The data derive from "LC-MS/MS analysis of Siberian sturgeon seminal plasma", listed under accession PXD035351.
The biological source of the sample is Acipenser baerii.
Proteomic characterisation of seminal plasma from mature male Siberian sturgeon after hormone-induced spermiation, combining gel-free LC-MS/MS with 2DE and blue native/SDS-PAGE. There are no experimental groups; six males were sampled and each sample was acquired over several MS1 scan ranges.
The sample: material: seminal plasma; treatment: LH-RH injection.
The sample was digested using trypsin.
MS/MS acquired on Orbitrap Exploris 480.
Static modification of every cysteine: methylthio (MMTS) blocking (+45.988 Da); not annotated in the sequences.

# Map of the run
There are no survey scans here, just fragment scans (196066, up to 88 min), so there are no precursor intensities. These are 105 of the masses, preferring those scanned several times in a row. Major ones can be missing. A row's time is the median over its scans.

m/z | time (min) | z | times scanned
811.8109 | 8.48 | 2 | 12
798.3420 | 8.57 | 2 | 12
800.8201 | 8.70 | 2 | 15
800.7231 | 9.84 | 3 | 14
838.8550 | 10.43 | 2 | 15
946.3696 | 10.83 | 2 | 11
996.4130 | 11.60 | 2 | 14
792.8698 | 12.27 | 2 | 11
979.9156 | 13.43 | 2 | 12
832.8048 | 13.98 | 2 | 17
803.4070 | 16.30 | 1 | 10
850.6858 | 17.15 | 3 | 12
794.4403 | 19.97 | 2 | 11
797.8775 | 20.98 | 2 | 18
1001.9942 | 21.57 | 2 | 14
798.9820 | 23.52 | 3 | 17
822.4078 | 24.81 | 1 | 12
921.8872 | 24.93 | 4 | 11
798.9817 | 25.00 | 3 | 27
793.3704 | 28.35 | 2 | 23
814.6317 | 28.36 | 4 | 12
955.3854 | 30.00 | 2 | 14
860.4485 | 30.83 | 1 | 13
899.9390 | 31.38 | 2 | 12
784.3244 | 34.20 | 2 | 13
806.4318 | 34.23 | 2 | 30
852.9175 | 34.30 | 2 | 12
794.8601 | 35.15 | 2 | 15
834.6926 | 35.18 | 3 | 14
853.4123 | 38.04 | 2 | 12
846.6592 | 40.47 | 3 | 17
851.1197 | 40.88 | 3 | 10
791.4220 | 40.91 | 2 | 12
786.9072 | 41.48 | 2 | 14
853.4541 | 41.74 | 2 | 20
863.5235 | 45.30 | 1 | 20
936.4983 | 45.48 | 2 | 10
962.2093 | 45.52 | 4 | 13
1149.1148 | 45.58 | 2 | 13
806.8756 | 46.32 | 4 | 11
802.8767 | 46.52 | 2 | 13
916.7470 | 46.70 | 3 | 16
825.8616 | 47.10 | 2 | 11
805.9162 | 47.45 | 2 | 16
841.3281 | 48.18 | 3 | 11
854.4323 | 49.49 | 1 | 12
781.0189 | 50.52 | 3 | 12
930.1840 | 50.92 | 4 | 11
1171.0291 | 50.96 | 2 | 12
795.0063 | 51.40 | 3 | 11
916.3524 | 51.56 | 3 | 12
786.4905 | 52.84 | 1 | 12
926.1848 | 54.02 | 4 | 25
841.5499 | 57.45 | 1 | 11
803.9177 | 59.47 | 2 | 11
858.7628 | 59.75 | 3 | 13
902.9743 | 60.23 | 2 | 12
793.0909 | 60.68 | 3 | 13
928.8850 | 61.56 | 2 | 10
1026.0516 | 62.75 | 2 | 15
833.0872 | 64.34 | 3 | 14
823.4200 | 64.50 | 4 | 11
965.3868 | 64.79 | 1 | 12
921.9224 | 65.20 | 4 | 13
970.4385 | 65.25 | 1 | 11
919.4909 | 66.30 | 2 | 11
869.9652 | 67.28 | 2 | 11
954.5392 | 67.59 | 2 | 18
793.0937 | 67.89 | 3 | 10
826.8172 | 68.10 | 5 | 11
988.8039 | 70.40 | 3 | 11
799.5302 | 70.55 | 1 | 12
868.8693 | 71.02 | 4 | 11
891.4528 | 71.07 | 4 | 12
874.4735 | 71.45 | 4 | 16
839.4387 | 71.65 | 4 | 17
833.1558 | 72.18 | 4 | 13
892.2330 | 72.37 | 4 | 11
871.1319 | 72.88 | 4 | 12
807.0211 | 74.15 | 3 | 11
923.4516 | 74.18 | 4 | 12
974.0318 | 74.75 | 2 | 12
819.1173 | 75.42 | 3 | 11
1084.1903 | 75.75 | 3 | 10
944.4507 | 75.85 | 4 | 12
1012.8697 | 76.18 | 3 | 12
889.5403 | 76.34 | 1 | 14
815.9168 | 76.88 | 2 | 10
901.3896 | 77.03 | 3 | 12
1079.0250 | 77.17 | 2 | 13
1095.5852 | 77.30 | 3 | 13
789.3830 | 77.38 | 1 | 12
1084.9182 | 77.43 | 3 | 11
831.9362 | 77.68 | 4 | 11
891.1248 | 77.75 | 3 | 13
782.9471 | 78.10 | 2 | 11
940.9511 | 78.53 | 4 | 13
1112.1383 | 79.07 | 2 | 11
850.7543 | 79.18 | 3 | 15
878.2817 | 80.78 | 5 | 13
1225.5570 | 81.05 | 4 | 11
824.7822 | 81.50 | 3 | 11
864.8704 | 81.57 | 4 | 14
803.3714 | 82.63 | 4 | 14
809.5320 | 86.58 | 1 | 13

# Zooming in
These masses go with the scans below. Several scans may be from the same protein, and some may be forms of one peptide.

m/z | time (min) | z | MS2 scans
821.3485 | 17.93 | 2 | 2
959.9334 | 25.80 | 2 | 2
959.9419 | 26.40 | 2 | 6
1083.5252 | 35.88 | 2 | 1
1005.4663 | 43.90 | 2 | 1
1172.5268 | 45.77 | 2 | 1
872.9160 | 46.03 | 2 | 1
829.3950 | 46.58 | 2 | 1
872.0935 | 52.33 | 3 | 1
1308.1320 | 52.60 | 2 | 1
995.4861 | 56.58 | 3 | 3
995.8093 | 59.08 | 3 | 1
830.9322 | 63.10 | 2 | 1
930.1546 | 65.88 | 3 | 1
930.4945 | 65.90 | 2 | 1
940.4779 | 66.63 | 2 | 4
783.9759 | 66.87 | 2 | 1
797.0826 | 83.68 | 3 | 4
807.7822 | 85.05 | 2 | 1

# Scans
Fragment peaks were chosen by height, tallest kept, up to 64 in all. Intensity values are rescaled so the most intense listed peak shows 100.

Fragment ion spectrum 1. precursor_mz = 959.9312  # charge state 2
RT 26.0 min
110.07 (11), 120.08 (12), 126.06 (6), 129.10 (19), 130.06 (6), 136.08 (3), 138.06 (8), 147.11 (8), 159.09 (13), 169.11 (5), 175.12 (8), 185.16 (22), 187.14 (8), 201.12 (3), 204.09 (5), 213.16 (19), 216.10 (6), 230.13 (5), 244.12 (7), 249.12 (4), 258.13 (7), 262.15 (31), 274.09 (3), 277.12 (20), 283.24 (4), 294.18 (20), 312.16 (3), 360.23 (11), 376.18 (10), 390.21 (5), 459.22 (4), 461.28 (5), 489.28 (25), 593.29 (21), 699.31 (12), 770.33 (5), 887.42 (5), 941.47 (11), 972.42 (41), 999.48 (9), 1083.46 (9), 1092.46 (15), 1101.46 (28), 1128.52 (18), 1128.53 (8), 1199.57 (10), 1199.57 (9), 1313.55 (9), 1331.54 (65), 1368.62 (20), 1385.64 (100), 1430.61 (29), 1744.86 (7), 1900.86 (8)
Sequence: VIFEVTEEGSENHADSR
ID confidence: 0.90
Protein: a variant or close relative of Angiotensinogen (EOD39_12864, A0A444UJX8, Acipenser ruthenus)
Fragment assignments: {"175.12": "y1", "262.15": "y2", "699.31": "y6", "972.42": "y9", "1101.46": "y10", "1331.54": "y12", "1430.61": "y13", "213.16": "b2", "360.23": "b3", "185.16": "a2", "201.12": "VT internal", "249.12": "FE-CO internal", "277.12": "FE internal", "376.18": "FEV internal", "110.07": "immonium H", "120.08": "immonium F"}

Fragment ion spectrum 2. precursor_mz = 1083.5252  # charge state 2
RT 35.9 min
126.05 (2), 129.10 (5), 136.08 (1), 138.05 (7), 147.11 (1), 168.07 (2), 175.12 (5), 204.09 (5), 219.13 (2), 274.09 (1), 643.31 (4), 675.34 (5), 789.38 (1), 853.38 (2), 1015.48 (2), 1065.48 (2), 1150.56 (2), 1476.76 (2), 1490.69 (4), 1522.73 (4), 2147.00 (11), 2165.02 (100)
Sequence: RGTGGVDTAAEGGVFDISNADR isolated at M+1
ID confidence: 0.60
Lower-ranked matches: anything else (prob. 0.40)
Protein: Creatine kinase M-type (EOD39_14001, A0A662YNZ7, Acipenser ruthenus), if the peptide is right
Fragment assignments: {"175.12": "y1", "675.34": "y6", "1150.56": "y11", "1522.73": "y15", "643.31": "b7", "1015.48": "b11", "1490.69": "b16", "2165.02": "p"}

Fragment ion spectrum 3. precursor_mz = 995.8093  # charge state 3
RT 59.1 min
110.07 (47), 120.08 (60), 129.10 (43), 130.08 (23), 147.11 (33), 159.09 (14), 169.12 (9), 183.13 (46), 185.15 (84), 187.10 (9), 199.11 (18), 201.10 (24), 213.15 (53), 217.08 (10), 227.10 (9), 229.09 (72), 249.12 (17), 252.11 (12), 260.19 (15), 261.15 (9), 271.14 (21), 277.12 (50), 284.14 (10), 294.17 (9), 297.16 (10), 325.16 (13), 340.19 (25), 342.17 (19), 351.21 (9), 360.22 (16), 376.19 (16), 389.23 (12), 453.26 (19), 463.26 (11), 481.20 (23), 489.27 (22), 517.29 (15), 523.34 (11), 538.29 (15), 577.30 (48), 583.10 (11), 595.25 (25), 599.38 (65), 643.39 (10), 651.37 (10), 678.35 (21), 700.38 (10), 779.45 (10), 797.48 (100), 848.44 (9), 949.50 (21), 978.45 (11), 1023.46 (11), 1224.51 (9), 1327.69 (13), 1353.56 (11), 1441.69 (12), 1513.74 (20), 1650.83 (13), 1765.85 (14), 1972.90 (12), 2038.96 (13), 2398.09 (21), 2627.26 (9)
Sequence: VIFEVTEEGSEN(deam)HADSQDSIPTPLELK
ID confidence: 0.85
Lower-ranked matches: anything else (prob. 0.15)
Protein: Angiotensinogen (EOD39_12864, A0A444UJX8, Acipenser ruthenus)
Fragment assignments: {"147.11": "y1", "260.19": "y2", "389.23": "y3", "599.38": "y5", "797.48": "y7", "1327.69": "y12", "1650.83": "y15", "1765.85": "y16", "2038.96": "y19", "2398.09": "y22", "489.27": "b4", "779.45": "y7-H2O", "340.19": "PLE internal", "376.19": "FEV internal", "538.29": "PTPLE internal", "651.37": "PTPLEL internal", "110.07": "immonium H", "120.08": "immonium F"}

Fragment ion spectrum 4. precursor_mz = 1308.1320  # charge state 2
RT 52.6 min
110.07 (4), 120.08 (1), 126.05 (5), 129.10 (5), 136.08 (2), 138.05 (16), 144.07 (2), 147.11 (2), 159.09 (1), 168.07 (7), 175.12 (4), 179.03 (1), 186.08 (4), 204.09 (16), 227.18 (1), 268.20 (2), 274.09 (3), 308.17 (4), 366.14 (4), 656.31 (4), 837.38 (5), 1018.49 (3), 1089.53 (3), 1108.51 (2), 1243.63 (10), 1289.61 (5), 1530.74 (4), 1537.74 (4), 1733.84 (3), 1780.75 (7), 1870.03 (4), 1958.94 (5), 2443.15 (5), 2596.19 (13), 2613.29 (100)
Sequence: AVHFSNPQHAESLVNSFVEATSSR isolated at M+1
ID confidence: 0.90
Protein: Angiotensinogen (EOD39_12864, A0A444UJX8, Acipenser ruthenus)
Fragment assignments: {"175.12": "y1", "1733.84": "y16", "1958.94": "y18", "308.17": "b3", "656.31": "b6", "1018.49": "b9", "1089.53": "b10", "110.07": "immonium H", "120.08": "immonium F"}

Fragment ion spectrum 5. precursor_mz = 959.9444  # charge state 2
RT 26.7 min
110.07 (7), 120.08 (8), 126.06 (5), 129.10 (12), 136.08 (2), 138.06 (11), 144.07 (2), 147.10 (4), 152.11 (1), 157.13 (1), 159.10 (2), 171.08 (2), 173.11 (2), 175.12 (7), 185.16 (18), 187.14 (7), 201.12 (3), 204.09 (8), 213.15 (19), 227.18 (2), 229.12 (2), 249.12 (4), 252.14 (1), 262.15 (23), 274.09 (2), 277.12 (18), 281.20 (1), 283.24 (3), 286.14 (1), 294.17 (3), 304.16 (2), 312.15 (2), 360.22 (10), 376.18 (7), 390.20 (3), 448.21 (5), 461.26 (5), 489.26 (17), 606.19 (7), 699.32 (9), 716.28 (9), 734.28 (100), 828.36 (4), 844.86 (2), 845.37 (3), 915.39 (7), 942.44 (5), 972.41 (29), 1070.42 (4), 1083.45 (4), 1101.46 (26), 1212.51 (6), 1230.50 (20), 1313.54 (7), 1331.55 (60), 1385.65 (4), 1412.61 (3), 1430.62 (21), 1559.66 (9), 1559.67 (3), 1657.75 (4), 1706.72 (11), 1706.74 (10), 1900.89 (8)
Same precursor as scan 1. The peaks in common include that scan's y1, y2, y6, y9, y10, y12 and y13.
Sequence: VIFEVTEEGSENHADSR
ID confidence: 0.99
Protein: a variant or close relative of Angiotensinogen (EOD39_12864, A0A444UJX8, Acipenser ruthenus)
Fragment assignments: {"175.12": "y1", "262.15": "y2", "448.21": "y4", "699.32": "y6", "828.36": "y7", "915.39": "y8", "972.41": "y9", "1101.46": "y10", "1230.50": "y11", "1331.55": "y12", "1430.62": "y13", "1559.66": "y14", "1706.72": "y15", "1083.45": "y10-H2O", "1313.54": "y12-H2O", "1412.61": "y13-H2O", "844.86": "y15-H2O^2", "201.12": "VT internal", "229.12": "EV internal", "277.12": "FE internal", "376.18": "FEV internal", "390.20": "IFE internal", "110.07": "immonium H", "120.08": "immonium F"}

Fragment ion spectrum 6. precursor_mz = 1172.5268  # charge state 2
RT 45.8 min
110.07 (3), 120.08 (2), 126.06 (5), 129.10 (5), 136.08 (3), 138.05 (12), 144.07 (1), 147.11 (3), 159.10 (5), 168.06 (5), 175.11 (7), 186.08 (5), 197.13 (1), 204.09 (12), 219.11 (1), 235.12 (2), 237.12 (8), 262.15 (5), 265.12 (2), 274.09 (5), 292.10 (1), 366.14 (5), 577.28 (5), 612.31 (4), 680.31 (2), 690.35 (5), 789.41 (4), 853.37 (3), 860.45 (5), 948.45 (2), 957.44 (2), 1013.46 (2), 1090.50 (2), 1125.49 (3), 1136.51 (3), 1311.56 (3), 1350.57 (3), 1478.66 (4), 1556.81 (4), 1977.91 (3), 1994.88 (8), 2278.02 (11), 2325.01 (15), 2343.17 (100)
Sequence: AFEPHLTEM(ox)QEFWTDDTTK isolated at M+2
ID confidence: 0.70
Lower-ranked matches: anything else (prob. 0.30)
Protein: Angiotensinogen (EOD39_12864, A0A444UJX8, Acipenser ruthenus), if the peptide is right
Fragment assignments: {"147.11": "y1", "680.31": "y6", "1013.46": "y8", "1994.88": "y16", "219.11": "b2", "129.10": "y1-H2O", "1311.56": "b11-H2O", "110.07": "immonium H", "120.08": "immonium F"}

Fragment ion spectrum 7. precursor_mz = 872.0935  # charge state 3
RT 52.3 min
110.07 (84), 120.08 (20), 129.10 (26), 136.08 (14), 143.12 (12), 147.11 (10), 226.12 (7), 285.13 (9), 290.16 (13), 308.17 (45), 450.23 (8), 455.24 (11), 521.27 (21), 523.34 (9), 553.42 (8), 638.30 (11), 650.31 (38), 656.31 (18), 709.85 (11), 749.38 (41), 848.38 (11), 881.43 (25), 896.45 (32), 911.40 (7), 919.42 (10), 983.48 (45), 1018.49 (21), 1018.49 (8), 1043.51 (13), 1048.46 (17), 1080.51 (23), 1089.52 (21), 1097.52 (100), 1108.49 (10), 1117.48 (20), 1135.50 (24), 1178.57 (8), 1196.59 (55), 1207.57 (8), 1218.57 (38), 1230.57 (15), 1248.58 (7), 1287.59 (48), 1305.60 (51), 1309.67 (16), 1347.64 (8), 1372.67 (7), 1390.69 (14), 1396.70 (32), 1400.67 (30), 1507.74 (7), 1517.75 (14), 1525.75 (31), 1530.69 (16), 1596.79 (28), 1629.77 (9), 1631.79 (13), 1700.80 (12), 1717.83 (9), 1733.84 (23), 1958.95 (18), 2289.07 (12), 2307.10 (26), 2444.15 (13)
Sequence: AVHFSNPQHAESLVNSFVEATSSR
ID confidence: 0.99
Protein: Angiotensinogen (EOD39_12864, A0A444UJX8, Acipenser ruthenus)
Fragment assignments: {"450.23": "y4", "521.27": "y5", "650.31": "y6", "749.38": "y7", "896.45": "y8", "983.48": "y9", "1097.52": "y10", "1196.59": "y11", "1309.67": "y12", "1396.70": "y13", "1525.75": "y14", "1596.79": "y15", "1733.84": "y16", "1958.95": "y18", "2307.10": "y21", "2444.15": "y22", "308.17": "b3", "455.24": "b4", "656.31": "b6", "881.43": "b8", "1018.49": "b9", "1089.52": "b10", "1218.57": "b11", "1305.60": "b12", "709.85": "b13^2", "1517.75": "b14", "1631.79": "b15", "1178.57": "y11-H2O", "1507.74": "y14-H2O", "2289.07": "y21-H2O", "290.16": "b3-H2O", "638.30": "b6-H2O", "1287.59": "b12-H2O", "1400.67": "b13-H2O", "1700.80": "b16-H2O", "143.12": "a2", "285.13": "HF internal", "110.07": "immonium H", "120.08": "immonium F"}

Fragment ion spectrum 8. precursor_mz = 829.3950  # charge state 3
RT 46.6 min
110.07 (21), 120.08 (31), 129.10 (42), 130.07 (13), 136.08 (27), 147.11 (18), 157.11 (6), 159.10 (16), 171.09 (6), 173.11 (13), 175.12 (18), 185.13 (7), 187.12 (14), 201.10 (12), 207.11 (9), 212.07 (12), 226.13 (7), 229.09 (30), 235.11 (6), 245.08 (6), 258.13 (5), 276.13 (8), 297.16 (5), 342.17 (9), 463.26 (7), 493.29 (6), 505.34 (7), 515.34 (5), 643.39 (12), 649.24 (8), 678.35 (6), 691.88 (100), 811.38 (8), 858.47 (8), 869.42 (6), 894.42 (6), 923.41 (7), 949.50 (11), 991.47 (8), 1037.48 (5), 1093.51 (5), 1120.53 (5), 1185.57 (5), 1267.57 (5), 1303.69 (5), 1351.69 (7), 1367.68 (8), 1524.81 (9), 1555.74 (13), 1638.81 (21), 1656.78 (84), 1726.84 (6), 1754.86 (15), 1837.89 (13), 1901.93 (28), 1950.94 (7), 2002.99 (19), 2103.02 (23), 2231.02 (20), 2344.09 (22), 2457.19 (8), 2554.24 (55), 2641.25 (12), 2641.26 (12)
Sequence: AYM(ox)TTFDDGGNNPVKEVDLNLR isolated at M+1
ID confidence: 0.70
Lower-ranked matches: anything else (prob. 0.30)
Protein: ATP synthase subunit beta (EOD39_2400, A0A444U1K2, Acipenser ruthenus), if the peptide is right
Fragment assignments: {"515.34": "y4", "858.47": "y7", "1524.81": "y14", "1754.86": "y16", "1901.93": "y17", "2002.99": "y18", "235.11": "b2", "157.11": "y1-H2O", "869.42": "y16-NH3^2", "207.11": "a2", "120.08": "immonium F", "136.08": "immonium Y"}

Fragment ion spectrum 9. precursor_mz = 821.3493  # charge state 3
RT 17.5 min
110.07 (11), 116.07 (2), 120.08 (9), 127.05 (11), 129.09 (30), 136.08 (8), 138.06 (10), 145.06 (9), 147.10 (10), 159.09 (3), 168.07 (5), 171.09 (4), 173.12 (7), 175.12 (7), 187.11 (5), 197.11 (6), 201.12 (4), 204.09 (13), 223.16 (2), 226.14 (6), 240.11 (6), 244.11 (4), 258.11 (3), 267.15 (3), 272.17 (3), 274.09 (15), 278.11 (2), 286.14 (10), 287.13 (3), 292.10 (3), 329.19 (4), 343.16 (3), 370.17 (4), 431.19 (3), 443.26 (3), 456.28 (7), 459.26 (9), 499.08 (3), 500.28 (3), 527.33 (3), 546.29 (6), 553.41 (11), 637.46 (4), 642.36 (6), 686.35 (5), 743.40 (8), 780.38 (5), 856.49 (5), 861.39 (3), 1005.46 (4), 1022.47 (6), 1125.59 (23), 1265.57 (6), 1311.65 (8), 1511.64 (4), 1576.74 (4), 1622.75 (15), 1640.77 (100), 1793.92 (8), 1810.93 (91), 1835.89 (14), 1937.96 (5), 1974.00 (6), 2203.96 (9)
Sequence: no reliable match

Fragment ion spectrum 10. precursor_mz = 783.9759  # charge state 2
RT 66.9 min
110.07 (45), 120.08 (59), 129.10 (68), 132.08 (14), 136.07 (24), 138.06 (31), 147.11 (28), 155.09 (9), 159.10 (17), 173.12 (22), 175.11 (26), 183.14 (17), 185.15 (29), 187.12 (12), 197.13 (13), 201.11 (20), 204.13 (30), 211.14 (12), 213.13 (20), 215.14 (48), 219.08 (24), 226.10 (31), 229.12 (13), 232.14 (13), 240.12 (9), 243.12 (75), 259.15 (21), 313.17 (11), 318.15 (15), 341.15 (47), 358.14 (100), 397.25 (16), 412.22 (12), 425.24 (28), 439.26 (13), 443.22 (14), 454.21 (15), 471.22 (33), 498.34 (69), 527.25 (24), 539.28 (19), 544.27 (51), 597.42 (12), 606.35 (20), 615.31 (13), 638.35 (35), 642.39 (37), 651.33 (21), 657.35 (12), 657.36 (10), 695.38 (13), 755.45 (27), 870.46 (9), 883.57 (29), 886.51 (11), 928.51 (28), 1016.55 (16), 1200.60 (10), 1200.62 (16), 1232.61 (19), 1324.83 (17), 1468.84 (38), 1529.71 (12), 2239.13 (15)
Sequence: EILTNIKLPDLLGK
ID confidence: 0.90
Protein: Angiotensinogen (EOD39_12864, A0A444UJX8, Acipenser ruthenus)
Fragment assignments: {"147.11": "y1", "204.13": "y2", "642.39": "y6", "755.45": "y7", "883.57": "y8", "1324.83": "y12", "439.26": "b4-H2O", "215.14": "a2"}

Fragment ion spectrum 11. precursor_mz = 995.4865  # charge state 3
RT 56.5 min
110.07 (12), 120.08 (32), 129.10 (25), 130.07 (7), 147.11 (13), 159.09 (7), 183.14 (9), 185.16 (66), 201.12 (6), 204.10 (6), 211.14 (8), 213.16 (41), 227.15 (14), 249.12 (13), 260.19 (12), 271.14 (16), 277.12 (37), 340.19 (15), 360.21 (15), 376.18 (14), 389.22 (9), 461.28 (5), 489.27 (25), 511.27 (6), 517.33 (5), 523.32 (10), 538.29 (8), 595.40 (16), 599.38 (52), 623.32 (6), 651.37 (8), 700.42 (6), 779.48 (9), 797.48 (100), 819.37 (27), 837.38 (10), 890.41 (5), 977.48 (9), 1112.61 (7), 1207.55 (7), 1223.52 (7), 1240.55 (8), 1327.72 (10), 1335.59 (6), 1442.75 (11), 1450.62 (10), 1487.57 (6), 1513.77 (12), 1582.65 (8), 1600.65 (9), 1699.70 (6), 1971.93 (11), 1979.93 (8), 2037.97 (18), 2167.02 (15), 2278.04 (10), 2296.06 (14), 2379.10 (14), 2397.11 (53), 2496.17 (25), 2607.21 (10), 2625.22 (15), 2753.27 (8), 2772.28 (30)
Against scan 3, the neutral mass is about 0.97 Da lighter. Shared peaks include that scan's b4, y1, y2, y5, y7 and y12. Moved by the same mass: that scan's y19 to 2037.97, y22 to 2397.11.
Sequence: VIFEVTEEGSENHADSQDSIPTPLELK
ID confidence: 0.99
Protein: Angiotensinogen (EOD39_12864, A0A444UJX8, Acipenser ruthenus)
Fragment assignments: {"147.11": "y1", "260.19": "y2", "599.38": "y5", "700.42": "y6", "797.48": "y7", "1112.61": "y10", "1327.72": "y12", "1442.75": "y13", "1513.77": "y14", "2037.97": "y19", "2167.02": "y20", "2296.06": "y21", "2397.11": "y22", "2496.17": "y23", "2625.22": "y24", "2772.28": "y25", "213.16": "b2", "489.27": "b4", "779.48": "y7-H2O", "2278.04": "y21-H2O", "2379.10": "y22-H2O", "2607.21": "y24-H2O", "185.16": "a2", "461.28": "a4", "201.12": "VT internal", "249.12": "FE-CO internal", "277.12": "FE internal", "340.19": "PLE internal", "376.18": "FEV internal", "538.29": "PTPLE internal", "651.37": "PTPLEL internal", "110.07": "immonium H", "120.08": "immonium F"}

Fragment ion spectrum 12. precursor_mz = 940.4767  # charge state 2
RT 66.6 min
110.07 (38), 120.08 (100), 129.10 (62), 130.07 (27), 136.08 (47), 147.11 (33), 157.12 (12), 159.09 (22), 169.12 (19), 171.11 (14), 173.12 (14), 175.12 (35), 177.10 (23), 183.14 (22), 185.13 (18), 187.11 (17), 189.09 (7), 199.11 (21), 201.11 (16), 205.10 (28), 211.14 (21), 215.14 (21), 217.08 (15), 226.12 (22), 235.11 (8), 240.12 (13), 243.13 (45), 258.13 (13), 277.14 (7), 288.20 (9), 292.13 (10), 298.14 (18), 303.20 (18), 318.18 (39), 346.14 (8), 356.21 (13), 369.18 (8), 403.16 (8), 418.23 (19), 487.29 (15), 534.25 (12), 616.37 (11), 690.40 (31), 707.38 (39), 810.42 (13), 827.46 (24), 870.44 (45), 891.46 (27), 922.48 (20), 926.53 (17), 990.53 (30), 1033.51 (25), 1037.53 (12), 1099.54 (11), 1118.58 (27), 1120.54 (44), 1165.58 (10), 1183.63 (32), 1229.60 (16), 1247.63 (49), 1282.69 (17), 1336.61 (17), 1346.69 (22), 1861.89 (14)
Sequence: LGFSEVEQVQM(ox)VVDGVK
ID confidence: 0.99
Protein: Creatine kinase M-type (EOD39_14001, A0A662YNZ7, Acipenser ruthenus)
Fragment assignments: {"303.20": "y3", "418.23": "y4", "616.37": "y6", "891.46": "y8", "990.53": "y9", "1118.58": "y10", "1247.63": "y11", "1346.69": "y12", "318.18": "b3", "534.25": "b5", "827.46": "y8-CH4SO", "926.53": "y9-CH4SO", "1183.63": "y11-CH4SO", "1229.60": "y11-H2O", "1282.69": "y12-CH4SO", "1099.54": "b10-H2O", "292.13": "GFS internal", "120.08": "immonium F"}

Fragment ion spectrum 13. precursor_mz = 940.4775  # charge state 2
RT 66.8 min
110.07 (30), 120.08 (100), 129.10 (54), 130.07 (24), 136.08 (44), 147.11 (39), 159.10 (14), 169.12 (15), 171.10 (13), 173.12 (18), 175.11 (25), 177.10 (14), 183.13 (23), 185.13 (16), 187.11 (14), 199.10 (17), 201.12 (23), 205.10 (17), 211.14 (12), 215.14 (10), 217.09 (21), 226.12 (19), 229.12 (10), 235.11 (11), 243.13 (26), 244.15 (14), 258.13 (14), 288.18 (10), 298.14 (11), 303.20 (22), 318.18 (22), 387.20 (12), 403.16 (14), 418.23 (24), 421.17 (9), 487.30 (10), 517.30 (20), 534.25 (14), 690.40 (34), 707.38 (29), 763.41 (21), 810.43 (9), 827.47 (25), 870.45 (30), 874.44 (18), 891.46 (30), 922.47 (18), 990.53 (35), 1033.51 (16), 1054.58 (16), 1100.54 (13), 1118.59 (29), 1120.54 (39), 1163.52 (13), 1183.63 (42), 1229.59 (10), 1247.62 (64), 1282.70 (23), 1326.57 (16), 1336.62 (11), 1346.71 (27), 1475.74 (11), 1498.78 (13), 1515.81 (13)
The same precursor as scan 12 and at about the same time. The peaks in common include scan 12's b5, y3, y4, y8, y9, y10, y11 and y12.
Sequence: LGFSEVEQVQM(ox)VVDGVK
ID confidence: 0.99
Protein: Creatine kinase M-type (EOD39_14001, A0A662YNZ7, Acipenser ruthenus)
Fragment assignments: {"147.11": "y1", "303.20": "y3", "418.23": "y4", "517.30": "y5", "763.41": "y7", "891.46": "y8", "990.53": "y9", "1118.59": "y10", "1247.62": "y11", "1346.71": "y12", "1475.74": "y13", "318.18": "b3", "534.25": "b5", "827.47": "y8-CH4SO", "874.44": "y8-NH3", "1183.63": "y11-CH4SO", "1282.70": "y12-CH4SO", "1498.78": "y14-CH4SO", "387.20": "b4-H2O", "1100.54": "b10-NH3", "421.17": "GFSE internal", "120.08": "immonium F"}

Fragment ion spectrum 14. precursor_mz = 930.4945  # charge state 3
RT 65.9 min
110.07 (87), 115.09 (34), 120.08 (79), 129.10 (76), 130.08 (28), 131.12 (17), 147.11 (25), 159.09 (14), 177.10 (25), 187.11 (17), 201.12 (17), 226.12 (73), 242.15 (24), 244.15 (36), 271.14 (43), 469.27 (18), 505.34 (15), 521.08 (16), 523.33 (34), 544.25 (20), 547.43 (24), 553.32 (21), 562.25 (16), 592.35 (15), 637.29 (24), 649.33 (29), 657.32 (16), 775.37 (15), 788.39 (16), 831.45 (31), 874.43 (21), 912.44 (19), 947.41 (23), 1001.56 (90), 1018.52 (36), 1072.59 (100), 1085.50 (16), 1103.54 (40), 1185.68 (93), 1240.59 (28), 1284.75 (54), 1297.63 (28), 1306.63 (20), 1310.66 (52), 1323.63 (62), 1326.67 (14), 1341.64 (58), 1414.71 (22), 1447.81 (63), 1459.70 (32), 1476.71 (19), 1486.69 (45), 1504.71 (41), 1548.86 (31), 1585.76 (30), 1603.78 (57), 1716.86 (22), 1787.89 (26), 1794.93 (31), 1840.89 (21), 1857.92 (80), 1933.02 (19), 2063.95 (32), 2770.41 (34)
Sequence: GSSGTKQEVTQHTYVLAGLQNMLGLR isolated at M+1
ID confidence: 0.90
Protein: Angiotensinogen (EOD39_12864, A0A444UJX8, Acipenser ruthenus)
Fragment assignments: {"831.45": "y7", "1001.56": "y9", "1072.59": "y10", "1185.68": "y11", "1284.75": "y12", "1447.81": "y13", "1548.86": "y14", "775.37": "b8", "874.43": "b9", "1103.54": "b11", "1240.59": "b12", "1341.64": "b13", "1504.71": "b14", "1603.78": "b15", "1716.86": "b16", "1787.89": "b17", "1323.63": "b13-H2O", "1486.69": "b14-H2O", "1585.76": "b15-H2O", "1476.71": "a14", "242.15": "LQ internal", "110.07": "immonium H"}

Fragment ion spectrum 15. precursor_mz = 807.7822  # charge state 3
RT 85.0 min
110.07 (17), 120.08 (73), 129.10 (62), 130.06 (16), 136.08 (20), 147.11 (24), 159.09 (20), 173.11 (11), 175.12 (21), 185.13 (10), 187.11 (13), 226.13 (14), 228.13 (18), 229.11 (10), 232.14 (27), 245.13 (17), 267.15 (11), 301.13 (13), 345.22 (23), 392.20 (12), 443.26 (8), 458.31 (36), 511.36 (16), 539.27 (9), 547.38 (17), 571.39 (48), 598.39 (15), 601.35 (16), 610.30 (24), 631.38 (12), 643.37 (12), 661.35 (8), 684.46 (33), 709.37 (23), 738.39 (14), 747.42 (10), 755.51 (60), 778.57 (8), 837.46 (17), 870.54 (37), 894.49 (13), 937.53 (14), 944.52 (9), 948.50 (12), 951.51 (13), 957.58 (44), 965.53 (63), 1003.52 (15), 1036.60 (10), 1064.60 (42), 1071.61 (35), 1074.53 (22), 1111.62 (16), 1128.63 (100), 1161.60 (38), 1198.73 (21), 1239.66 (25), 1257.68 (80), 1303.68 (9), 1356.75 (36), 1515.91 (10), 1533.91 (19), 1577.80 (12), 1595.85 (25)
Sequence: INKPFFFAVVEGNSDALLLLGR isolated at M+1
ID confidence: 0.99
Protein: Angiotensinogen (EOD39_12864, A0A444UJX8, Acipenser ruthenus)
Fragment assignments: {"175.12": "y1", "232.14": "y2", "345.22": "y3", "173.11": "y3^2", "458.31": "y4", "571.39": "y5", "755.51": "y7", "870.54": "y8", "957.58": "y9", "1071.61": "y10", "1128.63": "y11", "1257.68": "y12", "1356.75": "y13", "837.46": "y16^2", "228.13": "b2", "747.42": "b6", "894.49": "b7", "965.53": "b8", "1064.60": "b9", "1111.62": "y11-NH3", "1239.66": "y12-H2O", "948.50": "b8-NH3", "937.53": "a8", "1036.60": "a9", "185.13": "AL internal", "392.20": "PFF internal", "539.27": "PFFF internal", "610.30": "PFFFA internal", "709.37": "PFFFAV internal", "120.08": "immonium F"}

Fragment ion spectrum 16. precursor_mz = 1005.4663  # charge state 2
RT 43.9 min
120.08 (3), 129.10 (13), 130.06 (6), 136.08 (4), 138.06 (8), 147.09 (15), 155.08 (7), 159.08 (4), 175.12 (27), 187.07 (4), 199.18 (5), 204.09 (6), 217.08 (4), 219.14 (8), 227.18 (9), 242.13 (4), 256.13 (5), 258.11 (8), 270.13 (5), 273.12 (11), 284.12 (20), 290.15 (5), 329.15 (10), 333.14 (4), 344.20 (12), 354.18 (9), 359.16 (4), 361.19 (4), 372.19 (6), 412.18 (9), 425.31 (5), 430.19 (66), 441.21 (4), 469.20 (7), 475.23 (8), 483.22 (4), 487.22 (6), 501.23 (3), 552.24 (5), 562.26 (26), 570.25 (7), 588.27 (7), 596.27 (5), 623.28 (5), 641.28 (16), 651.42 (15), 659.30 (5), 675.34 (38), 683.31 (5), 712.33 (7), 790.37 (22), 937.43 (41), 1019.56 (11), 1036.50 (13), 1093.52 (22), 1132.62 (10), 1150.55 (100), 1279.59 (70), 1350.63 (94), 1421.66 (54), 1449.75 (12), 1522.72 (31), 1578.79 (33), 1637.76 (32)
Sequence: GTGGVDTAAEGGVFDISNADR isolated at M+1
ID confidence: 0.99
Protein: Creatine kinase M-type (EOD39_14001, A0A662YNZ7, Acipenser ruthenus)
Fragment assignments: {"175.12": "y1", "290.15": "y2", "361.19": "y3", "475.23": "y4", "562.26": "y5", "675.34": "y6", "790.37": "y7", "937.43": "y8", "1036.50": "y9", "1093.52": "y10", "1150.55": "y11", "1279.59": "y12", "1350.63": "y13", "1421.66": "y14", "1522.72": "y15", "1637.76": "y16", "159.08": "b2", "273.12": "b4", "372.19": "b5", "487.22": "b6", "588.27": "b7", "659.30": "b8", "354.18": "b5-H2O", "469.20": "b6-H2O", "570.25": "b7-H2O", "641.28": "b8-H2O", "712.33": "b9-H2O", "187.07": "EG internal", "258.11": "AEG internal", "329.15": "GGVD internal", "359.16": "DTAA internal", "430.19": "DISN internal", "120.08": "immonium F"}

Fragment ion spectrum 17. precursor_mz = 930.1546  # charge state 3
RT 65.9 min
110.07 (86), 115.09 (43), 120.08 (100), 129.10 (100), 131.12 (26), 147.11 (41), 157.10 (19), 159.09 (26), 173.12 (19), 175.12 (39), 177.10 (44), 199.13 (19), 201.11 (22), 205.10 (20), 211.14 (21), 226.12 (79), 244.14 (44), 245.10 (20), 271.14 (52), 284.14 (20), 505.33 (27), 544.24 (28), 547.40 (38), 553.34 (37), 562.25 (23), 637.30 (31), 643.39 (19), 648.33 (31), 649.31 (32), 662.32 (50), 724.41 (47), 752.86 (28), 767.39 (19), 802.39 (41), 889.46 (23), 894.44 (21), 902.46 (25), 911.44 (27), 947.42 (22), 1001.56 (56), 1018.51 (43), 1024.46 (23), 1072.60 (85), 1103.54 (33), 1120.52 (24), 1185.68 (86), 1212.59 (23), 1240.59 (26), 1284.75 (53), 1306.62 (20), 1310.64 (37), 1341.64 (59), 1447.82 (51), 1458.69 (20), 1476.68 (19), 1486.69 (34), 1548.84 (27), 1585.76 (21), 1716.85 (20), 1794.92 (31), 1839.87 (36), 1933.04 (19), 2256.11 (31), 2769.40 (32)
Sequence: GSSGTKQEVTQHTYVLAGLQNMLGLR
ID confidence: 0.90
Protein: Angiotensinogen (EOD39_12864, A0A444UJX8, Acipenser ruthenus)
Fragment assignments: {"1001.56": "y9", "1072.60": "y10", "1185.68": "y11", "1284.75": "y12", "1447.82": "y13", "724.41": "y13^2", "1548.84": "y14", "1103.54": "b11", "1240.59": "b12", "1341.64": "b13", "752.86": "b14^2", "802.39": "b15^2", "1716.85": "b16", "894.44": "b17^2", "662.32": "b13-H2O^2", "1486.69": "b14-H2O", "1585.76": "b15-H2O", "1212.59": "a12", "110.07": "immonium H"}

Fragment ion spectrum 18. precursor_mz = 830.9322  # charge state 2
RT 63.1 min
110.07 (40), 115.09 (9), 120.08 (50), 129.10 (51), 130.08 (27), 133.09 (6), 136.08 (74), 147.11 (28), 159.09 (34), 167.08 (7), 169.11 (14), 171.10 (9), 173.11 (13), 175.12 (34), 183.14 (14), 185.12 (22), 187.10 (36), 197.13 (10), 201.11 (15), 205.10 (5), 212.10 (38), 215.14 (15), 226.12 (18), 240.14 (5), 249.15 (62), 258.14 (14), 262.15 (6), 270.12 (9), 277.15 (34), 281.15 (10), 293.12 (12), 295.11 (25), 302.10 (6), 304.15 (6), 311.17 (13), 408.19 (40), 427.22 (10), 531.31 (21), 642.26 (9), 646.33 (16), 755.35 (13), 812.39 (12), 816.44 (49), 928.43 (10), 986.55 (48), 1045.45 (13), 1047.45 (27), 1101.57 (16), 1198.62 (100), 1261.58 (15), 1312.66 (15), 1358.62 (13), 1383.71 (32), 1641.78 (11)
Sequence: YIANPDGIAVDWIGR isolated at M+1
ID confidence: 0.99
Protein: ATP synthase subunit beta (EOD39_2400, A0A444U1K2, Acipenser ruthenus)
Fragment assignments: {"175.12": "y1", "531.31": "y4", "646.33": "y5", "816.44": "y7", "986.55": "y9", "1101.57": "y10", "1198.62": "y11", "1312.66": "y12", "1383.71": "y13", "277.15": "b2", "136.08": "immonium Y"}

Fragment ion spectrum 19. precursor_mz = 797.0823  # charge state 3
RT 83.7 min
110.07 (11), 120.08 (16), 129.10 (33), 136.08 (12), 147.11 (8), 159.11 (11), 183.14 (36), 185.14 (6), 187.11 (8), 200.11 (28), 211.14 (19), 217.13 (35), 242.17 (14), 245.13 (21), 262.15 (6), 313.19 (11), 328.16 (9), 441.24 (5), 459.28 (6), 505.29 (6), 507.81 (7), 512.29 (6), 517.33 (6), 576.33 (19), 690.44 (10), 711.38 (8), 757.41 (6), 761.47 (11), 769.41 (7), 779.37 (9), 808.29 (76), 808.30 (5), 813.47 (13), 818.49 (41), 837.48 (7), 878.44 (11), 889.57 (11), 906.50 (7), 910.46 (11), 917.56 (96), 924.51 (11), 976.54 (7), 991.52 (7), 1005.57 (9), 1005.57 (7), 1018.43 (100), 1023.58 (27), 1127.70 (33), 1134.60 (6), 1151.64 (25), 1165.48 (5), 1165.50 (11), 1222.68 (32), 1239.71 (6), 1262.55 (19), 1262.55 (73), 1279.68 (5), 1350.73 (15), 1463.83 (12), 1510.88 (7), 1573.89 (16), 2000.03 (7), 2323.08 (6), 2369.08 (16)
Sequence: AIVHGVIAGVPIPFPIPNEDGCK
ID confidence: 0.90
Protein: NPC intracellular cholesterol transporter 2 (npc2, A0AAD8D1E6, Acipenser oxyrinchus)
Fragment assignments: {"808.30": "y7", "1018.43": "y9", "1165.50": "y10", "1262.55": "y11", "690.44": "b7", "761.47": "b8", "818.49": "b9", "917.56": "b10", "459.28": "b10^2", "507.81": "b11^2", "1127.70": "b12", "110.07": "immonium H", "120.08": "immonium F"}

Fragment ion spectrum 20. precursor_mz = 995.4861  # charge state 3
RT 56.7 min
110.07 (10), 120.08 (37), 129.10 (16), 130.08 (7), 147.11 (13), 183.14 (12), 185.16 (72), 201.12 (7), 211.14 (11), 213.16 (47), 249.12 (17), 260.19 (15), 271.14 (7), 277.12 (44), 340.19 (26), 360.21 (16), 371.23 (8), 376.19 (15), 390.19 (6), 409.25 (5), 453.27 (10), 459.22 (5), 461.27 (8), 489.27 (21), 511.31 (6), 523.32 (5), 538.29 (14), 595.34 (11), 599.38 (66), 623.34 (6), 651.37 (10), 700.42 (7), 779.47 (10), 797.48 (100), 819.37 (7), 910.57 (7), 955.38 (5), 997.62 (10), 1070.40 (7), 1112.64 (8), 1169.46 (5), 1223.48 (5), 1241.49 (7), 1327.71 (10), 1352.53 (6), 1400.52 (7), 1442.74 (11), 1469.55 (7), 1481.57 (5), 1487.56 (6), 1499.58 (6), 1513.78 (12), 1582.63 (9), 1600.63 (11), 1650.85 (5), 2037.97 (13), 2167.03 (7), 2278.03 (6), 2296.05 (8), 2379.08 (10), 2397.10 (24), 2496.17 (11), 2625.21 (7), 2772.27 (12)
The same precursor as scan 11 and at about the same time. The peaks in common include that scan's y14, y19, y20, y21, y22, y23, y24 and y25.
Sequence: VIFEVTEEGSENHADSQDSIPTPLELK
ID confidence: 0.99
Protein: Angiotensinogen (EOD39_12864, A0A444UJX8, Acipenser ruthenus)
Fragment assignments: {"147.11": "y1", "599.38": "y5", "700.42": "y6", "797.48": "y7", "910.57": "y8", "1112.64": "y10", "1327.71": "y12", "1442.74": "y13", "1513.78": "y14", "1650.85": "y15", "2037.97": "y19", "2167.03": "y20", "2296.05": "y21", "2397.10": "y22", "2496.17": "y23", "2625.21": "y24", "2772.27": "y25", "213.16": "b2", "489.27": "b4", "371.23": "y3-H2O", "779.47": "y7-H2O", "2278.03": "y21-H2O", "2379.08": "y22-H2O", "185.16": "a2", "201.12": "VT internal", "249.12": "FE-CO internal", "277.12": "FE internal", "340.19": "PLE internal", "376.19": "FEV internal", "409.25": "IPTP internal", "453.27": "PLEL internal", "538.29": "PTPLE internal", "651.37": "PTPLEL internal", "110.07": "immonium H", "120.08": "immonium F"}

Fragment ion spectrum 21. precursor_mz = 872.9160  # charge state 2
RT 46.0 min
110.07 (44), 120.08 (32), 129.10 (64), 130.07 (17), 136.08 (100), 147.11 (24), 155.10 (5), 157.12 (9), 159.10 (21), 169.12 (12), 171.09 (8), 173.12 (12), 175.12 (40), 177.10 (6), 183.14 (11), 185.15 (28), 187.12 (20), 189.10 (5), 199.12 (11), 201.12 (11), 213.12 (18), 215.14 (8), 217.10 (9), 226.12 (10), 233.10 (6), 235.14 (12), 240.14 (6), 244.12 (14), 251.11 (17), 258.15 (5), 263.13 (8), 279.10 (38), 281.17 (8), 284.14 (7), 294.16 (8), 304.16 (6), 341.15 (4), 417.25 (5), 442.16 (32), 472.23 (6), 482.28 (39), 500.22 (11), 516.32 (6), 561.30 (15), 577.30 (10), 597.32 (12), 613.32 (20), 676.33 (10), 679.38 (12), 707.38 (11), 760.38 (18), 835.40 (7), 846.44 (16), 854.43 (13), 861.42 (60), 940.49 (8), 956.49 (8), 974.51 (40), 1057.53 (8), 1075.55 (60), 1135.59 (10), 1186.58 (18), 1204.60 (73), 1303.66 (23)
Sequence: YDYVETITYDGLHR
ID confidence: 0.99
Protein: ATP synthase subunit beta (EOD39_2400, A0A444U1K2, Acipenser ruthenus)
Fragment assignments: {"175.12": "y1", "482.28": "y4", "760.38": "y6", "861.42": "y7", "974.51": "y8", "1075.55": "y9", "1204.60": "y10", "1303.66": "y11", "279.10": "b2", "442.16": "b3", "956.49": "y8-H2O", "1186.58": "y10-H2O", "215.14": "TI internal", "110.07": "immonium H", "136.08": "immonium Y"}

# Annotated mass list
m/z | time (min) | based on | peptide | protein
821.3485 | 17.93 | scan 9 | unknown | -
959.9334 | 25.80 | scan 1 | VIFEVTEEGSENHADSR | a variant or close relative of Angiotensinogen (A0A444UJX8)
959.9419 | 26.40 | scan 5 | VIFEVTEEGSENHADSR | a variant or close relative of Angiotensinogen (A0A444UJX8)
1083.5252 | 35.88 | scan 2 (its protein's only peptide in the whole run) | RGTGGVDTAAEGGVFDISNADR isolated at M+1 (uncertain) | Creatine kinase M-type (A0A662YNZ7), if the peptide is right (rests on one peptide)
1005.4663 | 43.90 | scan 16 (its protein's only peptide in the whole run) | GTGGVDTAAEGGVFDISNADR isolated at M+1 | Creatine kinase M-type (A0A662YNZ7) (rests on one peptide)
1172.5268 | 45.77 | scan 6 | AFEPHLTEM(ox)QEFWTDDTTK isolated at M+2 (uncertain) | Angiotensinogen (A0A444UJX8), if the peptide is right
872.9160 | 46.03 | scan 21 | YDYVETITYDGLHR | ATP synthase subunit beta (A0A444U1K2)
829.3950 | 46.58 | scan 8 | AYM(ox)TTFDDGGNNPVKEVDLNLR isolated at M+1 (uncertain) | ATP synthase subunit beta (A0A444U1K2), if the peptide is right
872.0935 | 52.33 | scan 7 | AVHFSNPQHAESLVNSFVEATSSR | Angiotensinogen (A0A444UJX8)
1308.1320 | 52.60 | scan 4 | AVHFSNPQHAESLVNSFVEATSSR isolated at M+1 | Angiotensinogen (A0A444UJX8)
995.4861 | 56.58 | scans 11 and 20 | VIFEVTEEGSENHADSQDSIPTPLELK | Angiotensinogen (A0A444UJX8)
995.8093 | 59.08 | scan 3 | VIFEVTEEGSEN(deam)HADSQDSIPTPLELK | Angiotensinogen (A0A444UJX8)
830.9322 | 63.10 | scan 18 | YIANPDGIAVDWIGR isolated at M+1 | ATP synthase subunit beta (A0A444U1K2)
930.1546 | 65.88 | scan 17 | GSSGTKQEVTQHTYVLAGLQNMLGLR | Angiotensinogen (A0A444UJX8)
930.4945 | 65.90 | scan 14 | GSSGTKQEVTQHTYVLAGLQNMLGLR isolated at M+1 | Angiotensinogen (A0A444UJX8)
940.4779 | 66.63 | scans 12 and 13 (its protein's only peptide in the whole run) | LGFSEVEQVQM(ox)VVDGVK | Creatine kinase M-type (A0A662YNZ7) (rests on one peptide)
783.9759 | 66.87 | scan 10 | EILTNIKLPDLLGK | Angiotensinogen (A0A444UJX8)
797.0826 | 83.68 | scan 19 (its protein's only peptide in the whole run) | AIVHGVIAGVPIPFPIPNEDGCK | npc2 (rests on one peptide)
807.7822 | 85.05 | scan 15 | INKPFFFAVVEGNSDALLLLGR isolated at M+1 | Angiotensinogen (A0A444UJX8)

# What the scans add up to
- Scans 1, 3, 4, 5, 7, 10, 11, 14, 15, 17 and 20: 6 peptides of Angiotensinogen (EOD39_12864, A0A444UJX8, Acipenser ruthenus) or of its close relatives. Scan 6 may belong here too.
- Scans 12, 13 and 16: 2 peptides of Creatine kinase M-type (EOD39_14001, A0A662YNZ7, Acipenser ruthenus). These scans cover residues 394-431 of its 454 residues. Scan 2 may belong here too.
- Scans 18 and 21: 2 peptides of ATP synthase subunit beta (EOD39_2400, A0A444U1K2, Acipenser ruthenus). These scans cover residues 639-652 and 3966-3980 of its 4487 residues. Scan 8 may belong here too.